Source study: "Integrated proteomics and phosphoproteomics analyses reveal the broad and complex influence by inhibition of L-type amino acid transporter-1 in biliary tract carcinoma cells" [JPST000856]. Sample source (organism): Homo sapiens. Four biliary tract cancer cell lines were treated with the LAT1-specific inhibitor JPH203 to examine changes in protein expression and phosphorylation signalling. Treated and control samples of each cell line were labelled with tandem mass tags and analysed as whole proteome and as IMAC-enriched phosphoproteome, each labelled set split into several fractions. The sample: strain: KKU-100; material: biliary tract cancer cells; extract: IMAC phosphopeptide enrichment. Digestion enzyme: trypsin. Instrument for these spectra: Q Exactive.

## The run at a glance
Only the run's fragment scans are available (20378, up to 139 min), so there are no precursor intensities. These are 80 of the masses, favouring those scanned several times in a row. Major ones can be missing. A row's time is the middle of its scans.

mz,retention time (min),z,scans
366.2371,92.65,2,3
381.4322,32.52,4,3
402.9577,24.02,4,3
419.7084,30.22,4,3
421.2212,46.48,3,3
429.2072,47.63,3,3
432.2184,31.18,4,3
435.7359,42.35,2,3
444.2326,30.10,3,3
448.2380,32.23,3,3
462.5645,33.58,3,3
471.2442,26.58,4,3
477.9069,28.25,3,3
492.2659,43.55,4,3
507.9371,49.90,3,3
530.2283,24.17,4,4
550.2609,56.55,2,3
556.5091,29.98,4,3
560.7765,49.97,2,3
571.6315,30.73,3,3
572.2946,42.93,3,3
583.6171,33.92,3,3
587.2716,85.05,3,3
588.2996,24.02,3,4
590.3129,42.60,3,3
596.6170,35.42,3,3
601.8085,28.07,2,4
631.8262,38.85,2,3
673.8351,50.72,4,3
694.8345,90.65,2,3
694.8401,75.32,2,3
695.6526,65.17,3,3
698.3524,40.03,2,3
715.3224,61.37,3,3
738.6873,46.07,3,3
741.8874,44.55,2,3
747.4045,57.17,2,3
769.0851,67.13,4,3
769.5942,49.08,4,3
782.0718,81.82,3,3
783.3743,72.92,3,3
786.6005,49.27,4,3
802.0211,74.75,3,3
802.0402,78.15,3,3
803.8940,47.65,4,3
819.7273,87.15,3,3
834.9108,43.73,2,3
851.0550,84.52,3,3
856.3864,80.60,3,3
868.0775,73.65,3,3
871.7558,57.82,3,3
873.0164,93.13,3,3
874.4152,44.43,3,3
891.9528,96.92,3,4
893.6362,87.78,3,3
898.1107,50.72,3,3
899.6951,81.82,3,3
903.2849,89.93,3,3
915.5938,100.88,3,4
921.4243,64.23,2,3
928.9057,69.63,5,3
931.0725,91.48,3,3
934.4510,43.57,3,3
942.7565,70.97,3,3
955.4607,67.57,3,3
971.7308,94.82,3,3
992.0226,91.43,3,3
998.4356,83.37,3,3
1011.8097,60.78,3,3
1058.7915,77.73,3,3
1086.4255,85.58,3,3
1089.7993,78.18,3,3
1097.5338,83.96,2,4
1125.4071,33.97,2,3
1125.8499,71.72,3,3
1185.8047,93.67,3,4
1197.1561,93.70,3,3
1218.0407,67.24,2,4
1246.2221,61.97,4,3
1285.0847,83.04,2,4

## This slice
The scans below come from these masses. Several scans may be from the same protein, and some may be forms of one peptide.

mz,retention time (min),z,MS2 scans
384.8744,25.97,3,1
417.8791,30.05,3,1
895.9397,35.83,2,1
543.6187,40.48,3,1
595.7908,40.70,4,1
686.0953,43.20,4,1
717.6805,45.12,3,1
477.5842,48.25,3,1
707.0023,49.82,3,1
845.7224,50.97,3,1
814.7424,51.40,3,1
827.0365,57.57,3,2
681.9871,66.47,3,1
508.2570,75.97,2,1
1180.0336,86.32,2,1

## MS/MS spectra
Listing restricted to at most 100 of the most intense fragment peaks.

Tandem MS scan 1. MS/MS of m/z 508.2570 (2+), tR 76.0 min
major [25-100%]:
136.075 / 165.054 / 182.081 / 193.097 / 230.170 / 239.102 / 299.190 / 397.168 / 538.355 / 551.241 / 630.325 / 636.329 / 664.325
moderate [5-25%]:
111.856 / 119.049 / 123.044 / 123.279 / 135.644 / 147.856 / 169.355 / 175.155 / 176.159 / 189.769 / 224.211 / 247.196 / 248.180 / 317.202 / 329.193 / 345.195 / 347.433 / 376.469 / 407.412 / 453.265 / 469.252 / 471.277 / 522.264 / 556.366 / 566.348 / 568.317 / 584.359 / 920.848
Putative peptide: [TMT6plex]-S[Phospho]PGILGY
Estimated probability: 99%
Identified fragments: 136.075 immonium Y | 182.081 y1+ | 230.170 intact tag | 239.102 y2+ | 397.168 b1+ | 453.265 b3-H3PO4+ | 551.241 b3+ | 566.348 b4-H3PO4+ | 636.329 a4+ | 664.325 b4+

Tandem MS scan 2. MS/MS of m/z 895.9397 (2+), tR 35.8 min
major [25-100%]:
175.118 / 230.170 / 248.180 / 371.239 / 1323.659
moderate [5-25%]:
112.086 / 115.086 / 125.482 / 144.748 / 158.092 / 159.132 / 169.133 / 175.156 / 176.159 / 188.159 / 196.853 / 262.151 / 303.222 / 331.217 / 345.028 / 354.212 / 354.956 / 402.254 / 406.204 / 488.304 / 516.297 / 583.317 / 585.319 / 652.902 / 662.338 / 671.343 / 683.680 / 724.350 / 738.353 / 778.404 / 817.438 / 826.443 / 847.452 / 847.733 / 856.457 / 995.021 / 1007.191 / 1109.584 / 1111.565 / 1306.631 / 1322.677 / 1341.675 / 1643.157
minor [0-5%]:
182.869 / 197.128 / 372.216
Putative peptide: [TMT6plex]-TANS[Phospho]PGSGARPDPVR
Estimated probability: 80%
Alternative assignments: [TMT6plex]-TANSPGS[Phospho]GARPDPVR, 15%
The site of the modification is ambiguous.
Identified fragments (best match): 112.086 immonium R-NH3 | 158.092 y1-NH3+ | 175.118 y1+ | 230.170 intact tag | 303.222 a1+ | 331.217 b1+ | 354.212 y3-NH3+ | 371.239 y3+ | 402.254 b2+ | 488.304 a3+ | 516.297 b3+ | 583.317 y5+ | 585.319 b4-H3PO4+

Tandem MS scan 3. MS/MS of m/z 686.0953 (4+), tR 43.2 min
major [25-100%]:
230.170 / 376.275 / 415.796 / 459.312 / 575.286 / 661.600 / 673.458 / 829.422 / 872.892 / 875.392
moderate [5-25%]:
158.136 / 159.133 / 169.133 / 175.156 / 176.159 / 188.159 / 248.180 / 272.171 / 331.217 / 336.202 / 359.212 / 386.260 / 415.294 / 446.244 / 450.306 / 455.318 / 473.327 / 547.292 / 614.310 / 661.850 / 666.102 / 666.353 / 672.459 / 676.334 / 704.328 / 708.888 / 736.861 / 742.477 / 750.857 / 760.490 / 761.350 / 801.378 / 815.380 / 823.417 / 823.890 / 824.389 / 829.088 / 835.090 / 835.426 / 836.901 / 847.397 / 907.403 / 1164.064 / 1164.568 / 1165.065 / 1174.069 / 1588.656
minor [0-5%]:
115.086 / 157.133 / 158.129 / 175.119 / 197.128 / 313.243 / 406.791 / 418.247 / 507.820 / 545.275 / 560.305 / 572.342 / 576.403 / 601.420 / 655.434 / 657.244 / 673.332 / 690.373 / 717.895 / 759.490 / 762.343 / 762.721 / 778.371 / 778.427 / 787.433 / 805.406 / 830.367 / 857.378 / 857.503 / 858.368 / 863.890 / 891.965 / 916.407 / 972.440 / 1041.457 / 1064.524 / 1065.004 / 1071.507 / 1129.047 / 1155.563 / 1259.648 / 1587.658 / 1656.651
Putative peptide: [TMT6plex]-ESEEGNPVRGSEEDS[Phospho]PK[TMT6plex]K[TMT6plex]
Estimated probability: 99%
Identified fragments: 169.133 internal PV-CO | 197.128 internal PV | 230.170 intact tag | 331.217 a1+ | 359.212 b1+ | 376.275 y1+ | 415.796 y3++ | 418.247 a2+ | 446.244 b2+ | 450.306 y4-H3PO4++ | 455.318 internal PK[TMT6plex] | 507.820 y5-H3PO4++ | 547.292 a3+ | 572.342 y6-H3PO4++ | 575.286 b3+ | 614.310 b9++ | 661.600 precursor-H3PO4++++ | 661.850 precursor-H3PO4++++ iso1 | 676.334 a4+ | 704.328 b4+ | 708.888 y9-H3PO4++ | 750.857 b12++ | 761.350 b5+ | 815.380 b13++ | 847.397 a6+ | 857.378 b6-H2O+ | 858.368 b6-NH3+ | 863.890 b14-H2O++ | 872.892 b14++ | 875.392 b6+ | 907.403 b15-H3PO4++ | 972.440 b7+ | 1071.507 b8+

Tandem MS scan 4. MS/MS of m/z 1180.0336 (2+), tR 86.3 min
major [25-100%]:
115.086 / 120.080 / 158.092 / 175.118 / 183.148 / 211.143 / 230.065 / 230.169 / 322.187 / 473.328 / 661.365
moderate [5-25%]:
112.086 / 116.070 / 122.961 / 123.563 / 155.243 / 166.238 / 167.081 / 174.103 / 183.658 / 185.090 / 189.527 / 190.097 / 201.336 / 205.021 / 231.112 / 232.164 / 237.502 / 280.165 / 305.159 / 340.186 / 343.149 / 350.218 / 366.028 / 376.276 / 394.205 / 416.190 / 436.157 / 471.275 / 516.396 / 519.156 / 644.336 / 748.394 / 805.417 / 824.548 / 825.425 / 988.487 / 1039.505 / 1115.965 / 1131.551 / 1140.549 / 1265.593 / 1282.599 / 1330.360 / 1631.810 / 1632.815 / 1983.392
Putative peptide: unidentified

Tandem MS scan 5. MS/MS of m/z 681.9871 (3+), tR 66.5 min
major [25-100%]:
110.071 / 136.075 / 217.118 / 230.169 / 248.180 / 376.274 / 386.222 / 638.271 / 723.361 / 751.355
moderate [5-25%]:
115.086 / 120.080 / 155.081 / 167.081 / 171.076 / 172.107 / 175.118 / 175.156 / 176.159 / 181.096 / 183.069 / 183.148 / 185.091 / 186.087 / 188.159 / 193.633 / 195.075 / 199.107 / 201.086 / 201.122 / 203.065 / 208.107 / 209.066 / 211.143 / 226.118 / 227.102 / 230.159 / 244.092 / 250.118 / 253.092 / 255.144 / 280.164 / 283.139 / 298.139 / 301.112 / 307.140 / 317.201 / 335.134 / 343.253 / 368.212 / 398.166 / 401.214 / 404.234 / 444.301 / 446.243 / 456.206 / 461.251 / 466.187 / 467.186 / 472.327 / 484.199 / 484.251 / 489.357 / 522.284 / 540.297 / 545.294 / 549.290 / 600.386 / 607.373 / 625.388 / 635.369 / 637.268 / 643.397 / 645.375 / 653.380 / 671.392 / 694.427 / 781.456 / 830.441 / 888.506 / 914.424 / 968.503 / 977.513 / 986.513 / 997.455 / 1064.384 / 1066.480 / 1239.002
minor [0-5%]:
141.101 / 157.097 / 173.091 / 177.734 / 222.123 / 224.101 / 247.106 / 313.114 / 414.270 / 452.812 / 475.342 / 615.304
Putative peptide: [TMT6plex]-SS[Phospho]PGLYTSPGQDSLQPT
Estimated probability: 80%
Alternative assignments: something unlisted, 20%
Identified fragments: 136.075 immonium Y | 199.107 y2-H2O+ | 217.118 y2+ | 230.169 intact tag | 283.139 internal PGQ | 301.112 internal GQD | 317.201 b1+ | 386.222 b2-H3PO4+ | 398.166 internal PGQD | 456.206 a2+ | 466.187 b2-H2O+ | 484.199 b2+ | 540.297 b4-H3PO4+ | 545.294 y5+ | 638.271 b4+ | 653.380 b5-H3PO4+ | 723.361 a5+ | 751.355 b5+ | 914.424 b6+ | 997.455 b7-H2O+

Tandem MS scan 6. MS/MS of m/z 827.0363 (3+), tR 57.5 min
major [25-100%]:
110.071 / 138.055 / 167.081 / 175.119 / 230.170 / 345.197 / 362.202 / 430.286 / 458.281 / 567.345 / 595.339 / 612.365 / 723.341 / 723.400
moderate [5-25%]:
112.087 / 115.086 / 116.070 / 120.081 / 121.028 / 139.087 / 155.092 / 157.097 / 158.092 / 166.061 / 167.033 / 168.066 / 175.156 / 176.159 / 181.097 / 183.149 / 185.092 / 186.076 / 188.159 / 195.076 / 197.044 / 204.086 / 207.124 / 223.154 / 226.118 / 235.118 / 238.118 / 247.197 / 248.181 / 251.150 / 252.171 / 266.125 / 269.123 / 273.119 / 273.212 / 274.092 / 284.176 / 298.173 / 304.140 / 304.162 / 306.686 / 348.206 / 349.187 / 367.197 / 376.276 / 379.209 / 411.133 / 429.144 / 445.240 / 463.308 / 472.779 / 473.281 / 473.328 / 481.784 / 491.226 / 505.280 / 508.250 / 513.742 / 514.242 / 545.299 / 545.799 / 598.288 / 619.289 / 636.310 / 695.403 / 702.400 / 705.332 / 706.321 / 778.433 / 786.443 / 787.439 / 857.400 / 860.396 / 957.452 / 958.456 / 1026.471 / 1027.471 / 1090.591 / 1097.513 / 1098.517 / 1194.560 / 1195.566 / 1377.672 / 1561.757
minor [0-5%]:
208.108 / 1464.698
Putative peptide: [TMT6plex]-DLHQPS[Phospho]LSPAS[Phospho]PHSQGFER
Estimated probability: 80%
Alternative assignments: [TMT6plex]-DLHQPSLS[Phospho]PAS[Phospho]PHSQGFER, 15%
The site of the modification is ambiguous.
Identified fragments (best match): 110.071 immonium H | 112.087 immonium R-NH3 | 120.081 immonium F | 157.097 internal SP-CO | 158.092 y1-NH3+ | 167.081 internal SP-H2O | 175.119 y1+ | 185.092 internal SP | 207.124 internal PH-CO | 223.154 internal LH-CO | 226.118 y3++ | 230.170 intact tag | 235.118 internal PH | 251.150 internal LH | 266.125 internal HQ | 273.119 internal SQG | 298.173 b3++ | 304.162 y2+ | 345.197 b1+ | 362.202 b4++ | 379.209 internal LHQ | 430.286 a2+ | 445.240 b6-H3PO4++ | 458.281 b2+ | 491.226 y4-NH3+ | 508.250 y4+ | 513.742 y9-H3PO4++ | 545.299 b8-H3PO4++ | 545.799 b8-H3PO4++ iso1 | 567.345 a3+ | 595.339 b3+ | 619.289 y5-NH3+ | 636.310 y5+ | 695.403 a4+ | 705.332 y6-H2O+ | 706.321 y6-NH3+ | 723.341 y6+ | 723.400 b4+ | 860.396 y7+ | 957.452 y8+ | 958.456 y8+ iso1 | 1026.471 y9-H3PO4+ | 1097.513 y10-H3PO4+ | 1098.517 y10-H3PO4+ iso1 | 1194.560 y11-H3PO4+ | 1195.566 y11-H3PO4+ iso1

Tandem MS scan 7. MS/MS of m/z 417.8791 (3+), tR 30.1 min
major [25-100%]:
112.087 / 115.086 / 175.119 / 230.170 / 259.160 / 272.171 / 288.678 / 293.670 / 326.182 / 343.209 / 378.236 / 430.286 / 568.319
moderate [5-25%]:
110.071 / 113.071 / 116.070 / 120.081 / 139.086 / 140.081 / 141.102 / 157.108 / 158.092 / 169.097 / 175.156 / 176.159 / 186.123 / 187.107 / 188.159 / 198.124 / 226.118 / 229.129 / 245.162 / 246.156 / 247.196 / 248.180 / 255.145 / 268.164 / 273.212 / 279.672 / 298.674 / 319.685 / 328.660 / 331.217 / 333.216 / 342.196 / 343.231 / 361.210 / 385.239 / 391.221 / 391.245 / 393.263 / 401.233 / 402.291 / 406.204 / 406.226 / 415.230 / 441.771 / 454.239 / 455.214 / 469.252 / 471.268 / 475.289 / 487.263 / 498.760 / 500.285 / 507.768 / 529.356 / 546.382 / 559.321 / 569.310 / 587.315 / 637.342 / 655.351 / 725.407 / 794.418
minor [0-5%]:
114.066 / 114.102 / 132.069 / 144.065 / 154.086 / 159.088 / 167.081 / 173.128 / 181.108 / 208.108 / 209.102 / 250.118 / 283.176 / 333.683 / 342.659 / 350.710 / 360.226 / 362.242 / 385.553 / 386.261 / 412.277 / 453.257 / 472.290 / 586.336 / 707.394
Putative peptide: [TMT6plex]-MRS[Phospho]PQPAR
Estimated probability: 99%
Identified fragments: 112.087 immonium R-NH3 | 157.108 y1-H2O+ | 158.092 y1-NH3+ | 175.119 y1+ | 229.129 y2-NH3+ | 230.170 intact tag | 246.156 y2+ | 259.160 b2++ | 293.670 b3-H3PO4++ | 326.182 y3-NH3+ | 333.216 a1+ | 342.196 b4-H3PO4++ | 342.659 b3++ | 343.209 y3+ | 361.210 b1+ | 406.226 b5-H3PO4++ | 453.257 y4-H2O+ | 454.239 y4-NH3+ | 455.214 b5++ | 471.268 y4+ | 500.285 b2-NH3+ | 568.319 y5+ | 586.336 b3-H3PO4+ | 637.342 y6-H3PO4+

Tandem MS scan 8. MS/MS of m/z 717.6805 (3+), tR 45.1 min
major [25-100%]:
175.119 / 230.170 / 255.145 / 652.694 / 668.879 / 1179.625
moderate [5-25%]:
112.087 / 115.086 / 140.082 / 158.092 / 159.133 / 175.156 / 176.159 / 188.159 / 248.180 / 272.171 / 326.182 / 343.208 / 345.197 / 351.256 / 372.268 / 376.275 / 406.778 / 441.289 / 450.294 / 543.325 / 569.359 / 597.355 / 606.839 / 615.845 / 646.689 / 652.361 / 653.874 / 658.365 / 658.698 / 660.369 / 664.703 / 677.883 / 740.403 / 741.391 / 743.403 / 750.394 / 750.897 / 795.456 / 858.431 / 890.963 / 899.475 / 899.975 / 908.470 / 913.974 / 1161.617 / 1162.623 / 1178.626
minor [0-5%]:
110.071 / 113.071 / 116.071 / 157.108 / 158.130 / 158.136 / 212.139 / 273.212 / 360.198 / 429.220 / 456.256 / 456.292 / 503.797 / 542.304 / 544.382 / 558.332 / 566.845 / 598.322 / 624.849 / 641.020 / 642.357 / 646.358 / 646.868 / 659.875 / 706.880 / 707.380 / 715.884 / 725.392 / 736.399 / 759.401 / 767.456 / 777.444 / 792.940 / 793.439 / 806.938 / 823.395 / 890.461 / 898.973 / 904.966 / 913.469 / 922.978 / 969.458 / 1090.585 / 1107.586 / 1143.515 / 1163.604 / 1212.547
Putative peptide: [TMT6plex]-K[TMT6plex]RS[Phospho]SS[Phospho]EDAESLAPR
Estimated probability: 85%
Alternative assignments: [TMT6plex]-K[TMT6plex]RSS[Phospho]S[Phospho]EDAESLAPR, 5%
The site of the modification is ambiguous.
Identified fragments (best match): 112.087 immonium R-NH3 | 157.108 y1-H2O+ | 158.092 y1-NH3+ | 175.119 y1+ | 230.170 intact tag | 255.145 y2-NH3+ | 272.171 y2+ | 326.182 y3-NH3+ | 343.208 y3+ | 372.268 b2++ | 406.778 b3-H3PO4++ | 450.294 b4-H3PO4++ | 456.292 y4+ | 543.325 y5+ | 725.392 y7-H2O+ | 743.403 y7+ | 858.431 y8+ | 969.458 y9-H2O+ | 1143.515 y11-H3PO4+

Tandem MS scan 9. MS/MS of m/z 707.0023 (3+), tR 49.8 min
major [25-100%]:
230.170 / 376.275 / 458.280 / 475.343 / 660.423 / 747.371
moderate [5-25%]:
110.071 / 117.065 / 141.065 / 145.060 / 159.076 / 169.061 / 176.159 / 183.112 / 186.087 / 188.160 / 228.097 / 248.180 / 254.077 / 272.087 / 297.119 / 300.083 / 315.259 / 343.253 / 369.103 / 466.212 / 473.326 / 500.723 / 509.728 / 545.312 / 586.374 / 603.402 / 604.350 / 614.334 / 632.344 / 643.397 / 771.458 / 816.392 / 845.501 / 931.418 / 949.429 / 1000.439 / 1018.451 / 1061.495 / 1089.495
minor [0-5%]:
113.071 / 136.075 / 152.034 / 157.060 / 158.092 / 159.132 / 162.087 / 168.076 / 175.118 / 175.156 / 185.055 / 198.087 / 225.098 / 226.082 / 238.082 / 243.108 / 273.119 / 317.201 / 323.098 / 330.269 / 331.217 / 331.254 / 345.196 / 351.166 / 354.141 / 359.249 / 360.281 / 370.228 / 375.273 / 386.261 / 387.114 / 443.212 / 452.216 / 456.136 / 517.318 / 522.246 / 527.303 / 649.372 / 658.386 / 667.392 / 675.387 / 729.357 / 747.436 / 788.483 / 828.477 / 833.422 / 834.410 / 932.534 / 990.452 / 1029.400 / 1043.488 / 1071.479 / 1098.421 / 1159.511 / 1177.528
Putative peptide: [TMT6plex]-LDSSDS[Phospho]DSASGQGQVK[TMT6plex]
Estimated probability: 75%
Alternative assignments: [TMT6plex]-LDSSDSDS[Phospho]ASGQGQVK[TMT6plex], 25%
The site of the modification is ambiguous.
Identified fragments (best match): 117.065 internal SG-CO | 141.065 internal SA-H2O | 145.060 internal SG | 158.092 internal GQ-CO | 159.076 internal SA | 186.087 internal GQ | 230.170 intact tag | 243.108 internal GQG | 273.119 internal SGQ | 315.259 a1+ | 343.253 b1+ | 359.249 y1-NH3+ | 376.275 y1+ | 458.280 b2+ | 475.343 y2+ | 517.318 a3+ | 527.303 b3-H2O+ | 545.312 b3+ | 586.374 y3-NH3+ | 603.402 y3+ | 604.350 a4+ | 614.334 b4-H2O+ | 632.344 b4+ | 643.397 y4-NH3+ | 660.423 y4+ | 729.357 b5-H2O+ | 747.371 b5+ | 771.458 y5-NH3+ | 788.483 y5+ | 816.392 b6-H3PO4+ | 828.477 y6-NH3+ | 845.501 y6+ | 931.418 b7-H3PO4+ | 932.534 y7+ | 1018.451 b8-H3PO4+ | 1029.400 b7+ | 1089.495 b9-H3PO4+ | 1098.421 b8-H2O+

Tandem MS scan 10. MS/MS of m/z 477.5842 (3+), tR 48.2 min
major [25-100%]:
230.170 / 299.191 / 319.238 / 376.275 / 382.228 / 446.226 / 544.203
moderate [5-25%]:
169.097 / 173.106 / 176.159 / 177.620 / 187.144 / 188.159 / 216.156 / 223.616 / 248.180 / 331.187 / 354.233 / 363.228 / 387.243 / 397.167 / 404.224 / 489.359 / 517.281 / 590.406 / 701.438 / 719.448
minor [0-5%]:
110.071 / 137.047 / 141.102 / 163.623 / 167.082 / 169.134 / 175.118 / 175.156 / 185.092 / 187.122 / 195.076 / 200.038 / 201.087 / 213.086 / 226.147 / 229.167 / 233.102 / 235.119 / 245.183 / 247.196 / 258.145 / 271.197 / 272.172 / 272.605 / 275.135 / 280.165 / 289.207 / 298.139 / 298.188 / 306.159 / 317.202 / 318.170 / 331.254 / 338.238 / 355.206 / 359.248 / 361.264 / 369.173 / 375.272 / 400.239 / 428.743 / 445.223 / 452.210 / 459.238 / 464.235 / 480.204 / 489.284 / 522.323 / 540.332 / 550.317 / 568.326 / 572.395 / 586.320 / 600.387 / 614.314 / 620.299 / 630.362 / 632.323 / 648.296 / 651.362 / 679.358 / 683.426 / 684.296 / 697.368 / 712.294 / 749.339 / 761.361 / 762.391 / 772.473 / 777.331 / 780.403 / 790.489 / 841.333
Putative peptide: [TMT6plex]-S[Phospho]M[Oxidation]PAETIK[TMT6plex]
Estimated probability: 99%
Identified fragments: 141.102 internal PA-CO | 169.097 internal PA | 201.087 internal AE | 230.170 intact tag | 245.183 y2++ | 298.139 internal PAE | 359.248 y1-NH3+ | 369.173 a1+ | 376.275 y1+ | 397.167 b1+ | 446.226 b2-H3PO4+ | 480.204 b2-CH4SO+ | 489.359 y2+ | 544.203 b2+ | 572.395 y3-H2O+ | 590.406 y3+ | 614.314 b4-H3PO4+ | 648.296 b4-CH4SO+ | 684.296 a4+ | 701.438 y4-H2O+ | 712.294 b4+ | 719.448 y4+ | 772.473 y5-H2O+ | 777.331 b5-CH4SO+ | 790.489 y5+ | 841.333 b5+

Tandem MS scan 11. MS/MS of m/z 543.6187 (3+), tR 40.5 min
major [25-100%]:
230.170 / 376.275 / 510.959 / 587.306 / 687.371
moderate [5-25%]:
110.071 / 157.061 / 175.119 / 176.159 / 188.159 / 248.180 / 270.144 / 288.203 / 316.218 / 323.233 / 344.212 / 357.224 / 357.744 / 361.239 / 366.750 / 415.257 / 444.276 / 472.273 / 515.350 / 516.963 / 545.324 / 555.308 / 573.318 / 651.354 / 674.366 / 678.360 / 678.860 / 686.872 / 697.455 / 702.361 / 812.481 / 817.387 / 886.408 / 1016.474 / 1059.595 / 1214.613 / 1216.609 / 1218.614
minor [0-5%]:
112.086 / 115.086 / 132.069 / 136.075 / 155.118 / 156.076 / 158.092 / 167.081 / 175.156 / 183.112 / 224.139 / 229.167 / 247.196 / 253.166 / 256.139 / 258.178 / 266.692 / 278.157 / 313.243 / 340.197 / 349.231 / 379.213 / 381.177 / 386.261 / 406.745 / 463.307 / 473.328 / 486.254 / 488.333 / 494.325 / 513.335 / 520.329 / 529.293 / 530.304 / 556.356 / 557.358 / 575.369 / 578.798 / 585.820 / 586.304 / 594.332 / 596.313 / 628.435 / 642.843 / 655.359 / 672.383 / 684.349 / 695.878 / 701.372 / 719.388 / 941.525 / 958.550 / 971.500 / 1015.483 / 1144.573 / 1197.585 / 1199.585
Putative peptide: [TMT6plex]-NQTEDS[Phospho]LRK[TMT6plex]
Estimated probability: 99%
Identified fragments: 112.086 immonium R-NH3 | 230.170 intact tag | 258.178 y2-NH3++ | 266.692 y2++ | 316.218 a1+ | 323.233 y3++ | 344.212 b1+ | 357.744 y4-H3PO4++ | 376.275 y1+ | 415.257 y5-H3PO4++ | 444.276 a2+ | 472.273 b2+ | 510.959 precursor-H3PO4+++ | 515.350 y2-NH3+ | 530.304 y7-H3PO4++ | 545.324 a3+ | 555.308 b3-H2O+ | 573.318 b3+ | 594.332 y8-H3PO4++ | 628.435 y3-NH3+ | 674.366 a4+ | 684.349 b4-H2O+ | 702.361 b4+ | 817.387 b5+ | 886.408 b6-H3PO4+ | 958.550 y6-H3PO4+ | 1059.595 y7-H3PO4+

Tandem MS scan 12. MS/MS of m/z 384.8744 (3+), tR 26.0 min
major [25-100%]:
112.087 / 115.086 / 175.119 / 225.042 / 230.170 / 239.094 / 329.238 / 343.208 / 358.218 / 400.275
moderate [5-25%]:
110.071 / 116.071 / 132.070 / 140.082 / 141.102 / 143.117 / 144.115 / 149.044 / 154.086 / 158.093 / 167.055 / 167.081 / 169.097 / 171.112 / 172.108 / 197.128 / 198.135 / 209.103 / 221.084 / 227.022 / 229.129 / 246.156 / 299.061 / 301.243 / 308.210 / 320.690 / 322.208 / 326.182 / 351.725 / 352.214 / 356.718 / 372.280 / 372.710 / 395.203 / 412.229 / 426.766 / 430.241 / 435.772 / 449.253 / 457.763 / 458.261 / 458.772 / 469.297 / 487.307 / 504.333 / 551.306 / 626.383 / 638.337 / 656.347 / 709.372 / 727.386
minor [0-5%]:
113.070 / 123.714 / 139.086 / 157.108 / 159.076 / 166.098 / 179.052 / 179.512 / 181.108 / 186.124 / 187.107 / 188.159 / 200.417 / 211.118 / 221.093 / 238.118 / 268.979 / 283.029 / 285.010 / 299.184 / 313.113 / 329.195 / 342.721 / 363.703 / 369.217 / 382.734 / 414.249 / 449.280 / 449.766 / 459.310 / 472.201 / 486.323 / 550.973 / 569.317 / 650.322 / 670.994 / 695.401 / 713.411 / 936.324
Putative peptide: [TMT6plex]-VASRS[Phospho]PAR
Estimated probability: 95%
Identified fragments: 112.087 immonium R-NH3 | 157.108 y1-H2O+ | 158.093 y1-NH3+ | 172.108 y3++ | 175.119 y1+ | 229.129 y2-NH3+ | 230.170 intact tag | 246.156 y2+ | 301.243 a1+ | 322.208 b4++ | 326.182 y3-NH3+ | 329.238 b1+ | 343.208 y3+ | 352.214 precursor-H3PO4+++ | 356.718 b5-H3PO4++ | 363.703 y7-H3PO4++ | 372.280 a2+ | 400.275 b2+ | 412.229 y4-H3PO4+ | 459.310 a3+ | 469.297 b3-H2O+ | 487.307 b3+ | 626.383 b4-NH3+

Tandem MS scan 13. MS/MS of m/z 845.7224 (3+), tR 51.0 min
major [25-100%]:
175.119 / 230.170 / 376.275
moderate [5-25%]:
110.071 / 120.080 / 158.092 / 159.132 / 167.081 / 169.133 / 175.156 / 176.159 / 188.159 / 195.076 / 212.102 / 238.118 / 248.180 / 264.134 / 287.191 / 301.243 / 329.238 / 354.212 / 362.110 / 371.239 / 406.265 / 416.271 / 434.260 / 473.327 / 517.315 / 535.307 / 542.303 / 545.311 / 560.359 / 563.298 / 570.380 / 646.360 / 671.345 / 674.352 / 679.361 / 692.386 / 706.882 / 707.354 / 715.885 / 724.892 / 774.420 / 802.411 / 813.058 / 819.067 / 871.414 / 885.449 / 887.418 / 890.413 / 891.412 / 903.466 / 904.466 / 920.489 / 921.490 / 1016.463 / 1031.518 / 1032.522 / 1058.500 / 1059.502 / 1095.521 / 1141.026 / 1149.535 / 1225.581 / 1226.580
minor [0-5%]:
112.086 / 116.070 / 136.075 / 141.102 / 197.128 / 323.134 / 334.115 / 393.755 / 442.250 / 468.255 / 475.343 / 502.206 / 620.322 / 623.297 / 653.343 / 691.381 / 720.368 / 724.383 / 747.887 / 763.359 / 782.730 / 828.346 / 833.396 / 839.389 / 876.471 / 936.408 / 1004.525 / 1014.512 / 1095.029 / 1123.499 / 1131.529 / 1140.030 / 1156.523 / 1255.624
Putative peptide: [TMT6plex]-GFEGSC[Carbamidomethyl]S[Phospho]QK[TMT6plex]ESEEGNPVR
Estimated probability: 95%
Identified fragments: 112.086 immonium R-NH3 | 120.080 immonium F | 158.092 y1-NH3+ | 175.119 y1+ | 230.170 intact tag | 287.191 b1+ | 354.212 y3-NH3+ | 371.239 y3+ | 406.265 a2+ | 434.260 b2+ | 468.255 y4-NH3+ | 535.307 a3+ | 542.303 y5+ | 563.298 b3+ | 620.322 b4+ | 671.345 y6+ | 679.361 a5+ | 707.354 b5+ | 813.058 precursor-H3PO4+++ | 887.418 y8+ | 936.408 b7-H3PO4+ | 1016.463 y9+

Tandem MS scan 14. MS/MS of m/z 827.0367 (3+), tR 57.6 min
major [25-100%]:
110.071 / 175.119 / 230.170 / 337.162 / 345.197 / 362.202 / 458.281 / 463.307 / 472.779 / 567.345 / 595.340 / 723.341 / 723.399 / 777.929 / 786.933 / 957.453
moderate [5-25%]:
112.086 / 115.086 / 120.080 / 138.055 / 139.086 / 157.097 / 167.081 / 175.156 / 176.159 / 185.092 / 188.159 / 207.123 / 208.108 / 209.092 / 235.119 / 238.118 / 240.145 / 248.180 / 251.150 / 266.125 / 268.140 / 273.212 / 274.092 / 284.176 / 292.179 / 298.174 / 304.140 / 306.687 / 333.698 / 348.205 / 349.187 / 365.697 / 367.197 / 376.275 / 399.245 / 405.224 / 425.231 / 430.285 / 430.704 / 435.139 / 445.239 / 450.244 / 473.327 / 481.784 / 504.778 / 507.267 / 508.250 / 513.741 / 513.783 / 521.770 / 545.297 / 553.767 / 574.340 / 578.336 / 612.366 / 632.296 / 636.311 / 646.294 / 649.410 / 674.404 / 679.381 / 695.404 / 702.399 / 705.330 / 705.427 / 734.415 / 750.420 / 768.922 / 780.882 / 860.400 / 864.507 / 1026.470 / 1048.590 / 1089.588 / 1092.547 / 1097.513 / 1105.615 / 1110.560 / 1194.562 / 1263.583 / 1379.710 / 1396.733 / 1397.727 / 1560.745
Putative peptide: [TMT6plex]-DLHQPS[Phospho]LSPAS[Phospho]PHSQGFER
Estimated probability: 80%
Alternative assignments: [TMT6plex]-DLHQPSLS[Phospho]PAS[Phospho]PHSQGFER, 15%
The site of the modification is ambiguous.
Identified fragments (best match): 110.071 immonium H | 112.086 immonium R-NH3 | 120.080 immonium F | 157.097 internal SP-CO | 167.081 internal SP-H2O | 175.119 y1+ | 185.092 internal SP | 207.123 internal PH-CO | 230.170 intact tag | 235.119 internal PH | 251.150 internal LH | 266.125 internal HQ | 298.174 b3++ | 345.197 b1+ | 362.202 b4++ | 430.285 a2+ | 430.704 y7++ | 445.239 b6-H3PO4++ | 458.281 b2+ | 508.250 y4+ | 513.741 y9-H3PO4++ | 545.297 b8-H3PO4++ | 567.345 a3+ | 595.340 b3+ | 636.311 y5+ | 695.404 a4+ | 705.330 y6-H2O+ | 723.341 y6+ | 723.399 b4+ | 860.400 y7+ | 957.453 y8+ | 1026.470 y9-H3PO4+ | 1089.588 b8-H3PO4+ | 1097.513 y10-H3PO4+ | 1194.562 y11-H3PO4+

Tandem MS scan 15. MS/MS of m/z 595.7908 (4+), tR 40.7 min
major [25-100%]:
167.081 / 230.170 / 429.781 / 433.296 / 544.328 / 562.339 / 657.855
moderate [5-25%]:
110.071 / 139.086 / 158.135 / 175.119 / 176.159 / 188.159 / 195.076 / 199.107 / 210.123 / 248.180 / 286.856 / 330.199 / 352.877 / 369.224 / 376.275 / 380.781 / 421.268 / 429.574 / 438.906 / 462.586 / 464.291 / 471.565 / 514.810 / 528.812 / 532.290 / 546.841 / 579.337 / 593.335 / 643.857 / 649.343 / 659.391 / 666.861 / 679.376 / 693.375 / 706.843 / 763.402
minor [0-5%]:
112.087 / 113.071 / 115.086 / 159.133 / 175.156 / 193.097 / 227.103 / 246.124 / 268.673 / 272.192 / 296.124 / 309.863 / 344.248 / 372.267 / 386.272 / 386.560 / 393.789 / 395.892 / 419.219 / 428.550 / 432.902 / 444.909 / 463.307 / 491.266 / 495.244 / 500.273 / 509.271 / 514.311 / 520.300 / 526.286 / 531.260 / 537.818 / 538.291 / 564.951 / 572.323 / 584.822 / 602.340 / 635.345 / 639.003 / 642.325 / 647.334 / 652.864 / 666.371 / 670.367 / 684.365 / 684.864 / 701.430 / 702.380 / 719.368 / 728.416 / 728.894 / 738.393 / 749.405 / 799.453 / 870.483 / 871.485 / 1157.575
Putative peptide: [TMT6plex]-RK[TMT6plex]DS[Phospho]EEEAAS[Phospho]PEGK[TMT6plex]
Estimated probability: 99%
Identified fragments: 112.087 immonium R-NH3 | 199.107 internal PE-CO | 227.103 internal PE | 230.170 intact tag | 286.856 b3+++ | 330.199 y4++ | 372.267 b2++ | 376.275 y1+ | 386.272 b1+ | 421.268 b3-NH3++ | 428.550 b6+++ | 429.781 b3++ | 433.296 y2+ | 464.291 b4-H3PO4++ | 471.565 b7+++ | 495.244 b8+++ | 500.273 y8-H3PO4++ | 528.812 b5-H3PO4++ | 544.328 y3-H2O+ | 562.339 y3+ | 593.335 b6-H3PO4++ | 642.325 b6++ | 657.855 b7-H3PO4++ | 659.391 y4+ | 693.375 b8-H3PO4++ | 706.843 b7++ | 728.416 y5-H3PO4+ | 728.894 b9-H3PO4++ | 799.453 y6-H3PO4+ | 870.483 y7-H3PO4+ | 871.485 y7-H3PO4+ iso1

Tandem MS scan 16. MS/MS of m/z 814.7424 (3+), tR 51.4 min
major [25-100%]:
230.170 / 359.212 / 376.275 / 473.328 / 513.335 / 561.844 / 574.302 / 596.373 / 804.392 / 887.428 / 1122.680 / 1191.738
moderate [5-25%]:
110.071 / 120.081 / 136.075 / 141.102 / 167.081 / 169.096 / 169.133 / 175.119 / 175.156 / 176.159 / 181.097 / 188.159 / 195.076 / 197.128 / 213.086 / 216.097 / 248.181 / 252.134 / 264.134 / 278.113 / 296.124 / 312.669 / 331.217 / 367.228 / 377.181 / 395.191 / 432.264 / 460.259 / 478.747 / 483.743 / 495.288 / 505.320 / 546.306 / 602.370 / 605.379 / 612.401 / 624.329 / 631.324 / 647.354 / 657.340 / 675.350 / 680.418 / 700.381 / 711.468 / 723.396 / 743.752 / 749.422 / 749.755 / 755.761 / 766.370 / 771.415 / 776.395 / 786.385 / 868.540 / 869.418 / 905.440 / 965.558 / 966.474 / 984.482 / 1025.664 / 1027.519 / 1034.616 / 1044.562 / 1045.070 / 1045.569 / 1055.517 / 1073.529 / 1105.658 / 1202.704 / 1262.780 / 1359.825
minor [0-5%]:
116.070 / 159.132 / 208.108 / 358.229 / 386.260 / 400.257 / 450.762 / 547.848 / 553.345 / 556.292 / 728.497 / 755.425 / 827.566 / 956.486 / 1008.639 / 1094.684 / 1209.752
Putative peptide: [TMT6plex]-ETNTET[Phospho]PAPS[Phospho]PTVVRPK[TMT6plex]
Estimated probability: 99%
Identified fragments: 141.102 internal PA-CO | 169.096 internal PA | 216.097 internal TN | 230.170 intact tag | 331.217 a1+ | 359.212 b1+ | 376.275 y1+ | 432.264 a2+ | 460.259 b2+ | 473.328 y2+ | 513.335 y7++ | 546.306 a3+ | 547.848 y8-H3PO4++ | 553.345 internal PTVVR | 556.292 b3-H2O+ | 574.302 b3+ | 596.373 y9-H3PO4++ | 612.401 y3-NH3+ | 647.354 a4+ | 657.340 b4-H2O+ | 675.350 b4+ | 680.418 y11-H3PO4++ | 711.468 y4-NH3+ | 728.497 y4+ | 776.395 a5+ | 786.385 b5-H2O+ | 804.392 b5+ | 827.566 y5+ | 887.428 b6-H3PO4+ | 984.482 b7-H3PO4+ | 1008.639 y7-NH3+ | 1025.664 y7+ | 1055.517 b8-H3PO4+ | 1094.684 y8-H3PO4+ | 1191.738 y9-H3PO4+ | 1262.780 y10-H3PO4+ | 1359.825 y11-H3PO4+

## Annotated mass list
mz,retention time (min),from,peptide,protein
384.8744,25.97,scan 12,[TMT6plex]-VASRS[Phospho]PAR,SYNPO (or a close relative)
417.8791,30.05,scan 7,[TMT6plex]-MRS[Phospho]PQPAR,SYNPO
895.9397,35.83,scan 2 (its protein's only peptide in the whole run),[TMT6plex]-TANS[Phospho]PGSGARPDPVR (site uncertain),DDX10 (rests on one peptide)
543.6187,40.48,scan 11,[TMT6plex]-NQTEDS[Phospho]LRK[TMT6plex],SLMAP
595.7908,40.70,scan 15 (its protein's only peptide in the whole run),[TMT6plex]-RK[TMT6plex]DS[Phospho]EEEAAS[Phospho]PEGK[TMT6plex],FANCE (rests on one peptide)
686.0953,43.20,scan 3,[TMT6plex]-ESEEGNPVRGSEEDS[Phospho]PK[TMT6plex]K[TMT6plex],HTATSF1
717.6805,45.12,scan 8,[TMT6plex]-K[TMT6plex]RS[Phospho]SS[Phospho]EDAESLAPR (site uncertain),LARP7
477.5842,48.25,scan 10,[TMT6plex]-S[Phospho]M[Oxidation]PAETIK[TMT6plex],BICC1
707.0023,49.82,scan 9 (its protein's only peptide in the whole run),[TMT6plex]-LDSSDS[Phospho]DSASGQGQVK[TMT6plex] (site uncertain),SNAPC1 (rests on one peptide)
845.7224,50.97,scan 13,[TMT6plex]-GFEGSC[Carbamidomethyl]S[Phospho]QK[TMT6plex]ESEEGNPVR,HTATSF1
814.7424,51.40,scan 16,[TMT6plex]-ETNTET[Phospho]PAPS[Phospho]PTVVRPK[TMT6plex],WWC1
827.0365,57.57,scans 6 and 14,[TMT6plex]-DLHQPS[Phospho]LSPAS[Phospho]PHSQGFER (site uncertain),OSBPL8
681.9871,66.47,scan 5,[TMT6plex]-SS[Phospho]PGLYTSPGQDSLQPT (uncertain),"SYNPO (or a close relative), if the peptide is right"
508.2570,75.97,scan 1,[TMT6plex]-S[Phospho]PGILGY,SYNPO
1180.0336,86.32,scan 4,unlabelled,-

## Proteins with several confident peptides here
- Scans 1, 7 and 12: 3 peptides of Isoform 2 of Synaptopodin (SYNPO, Q8N3V7-2). These scans cover residues 531-538, 802-809 and 871-877 of its 903 residues. 1 of the peptides could also come from a close relative. Scan 5 may belong here too.
- Scans 3 and 13: 2 peptides of 17S U2 SnRNP complex component HTATSF1 (HTATSF1, O43719). These scans cover residues 475-501 of its 755 residues.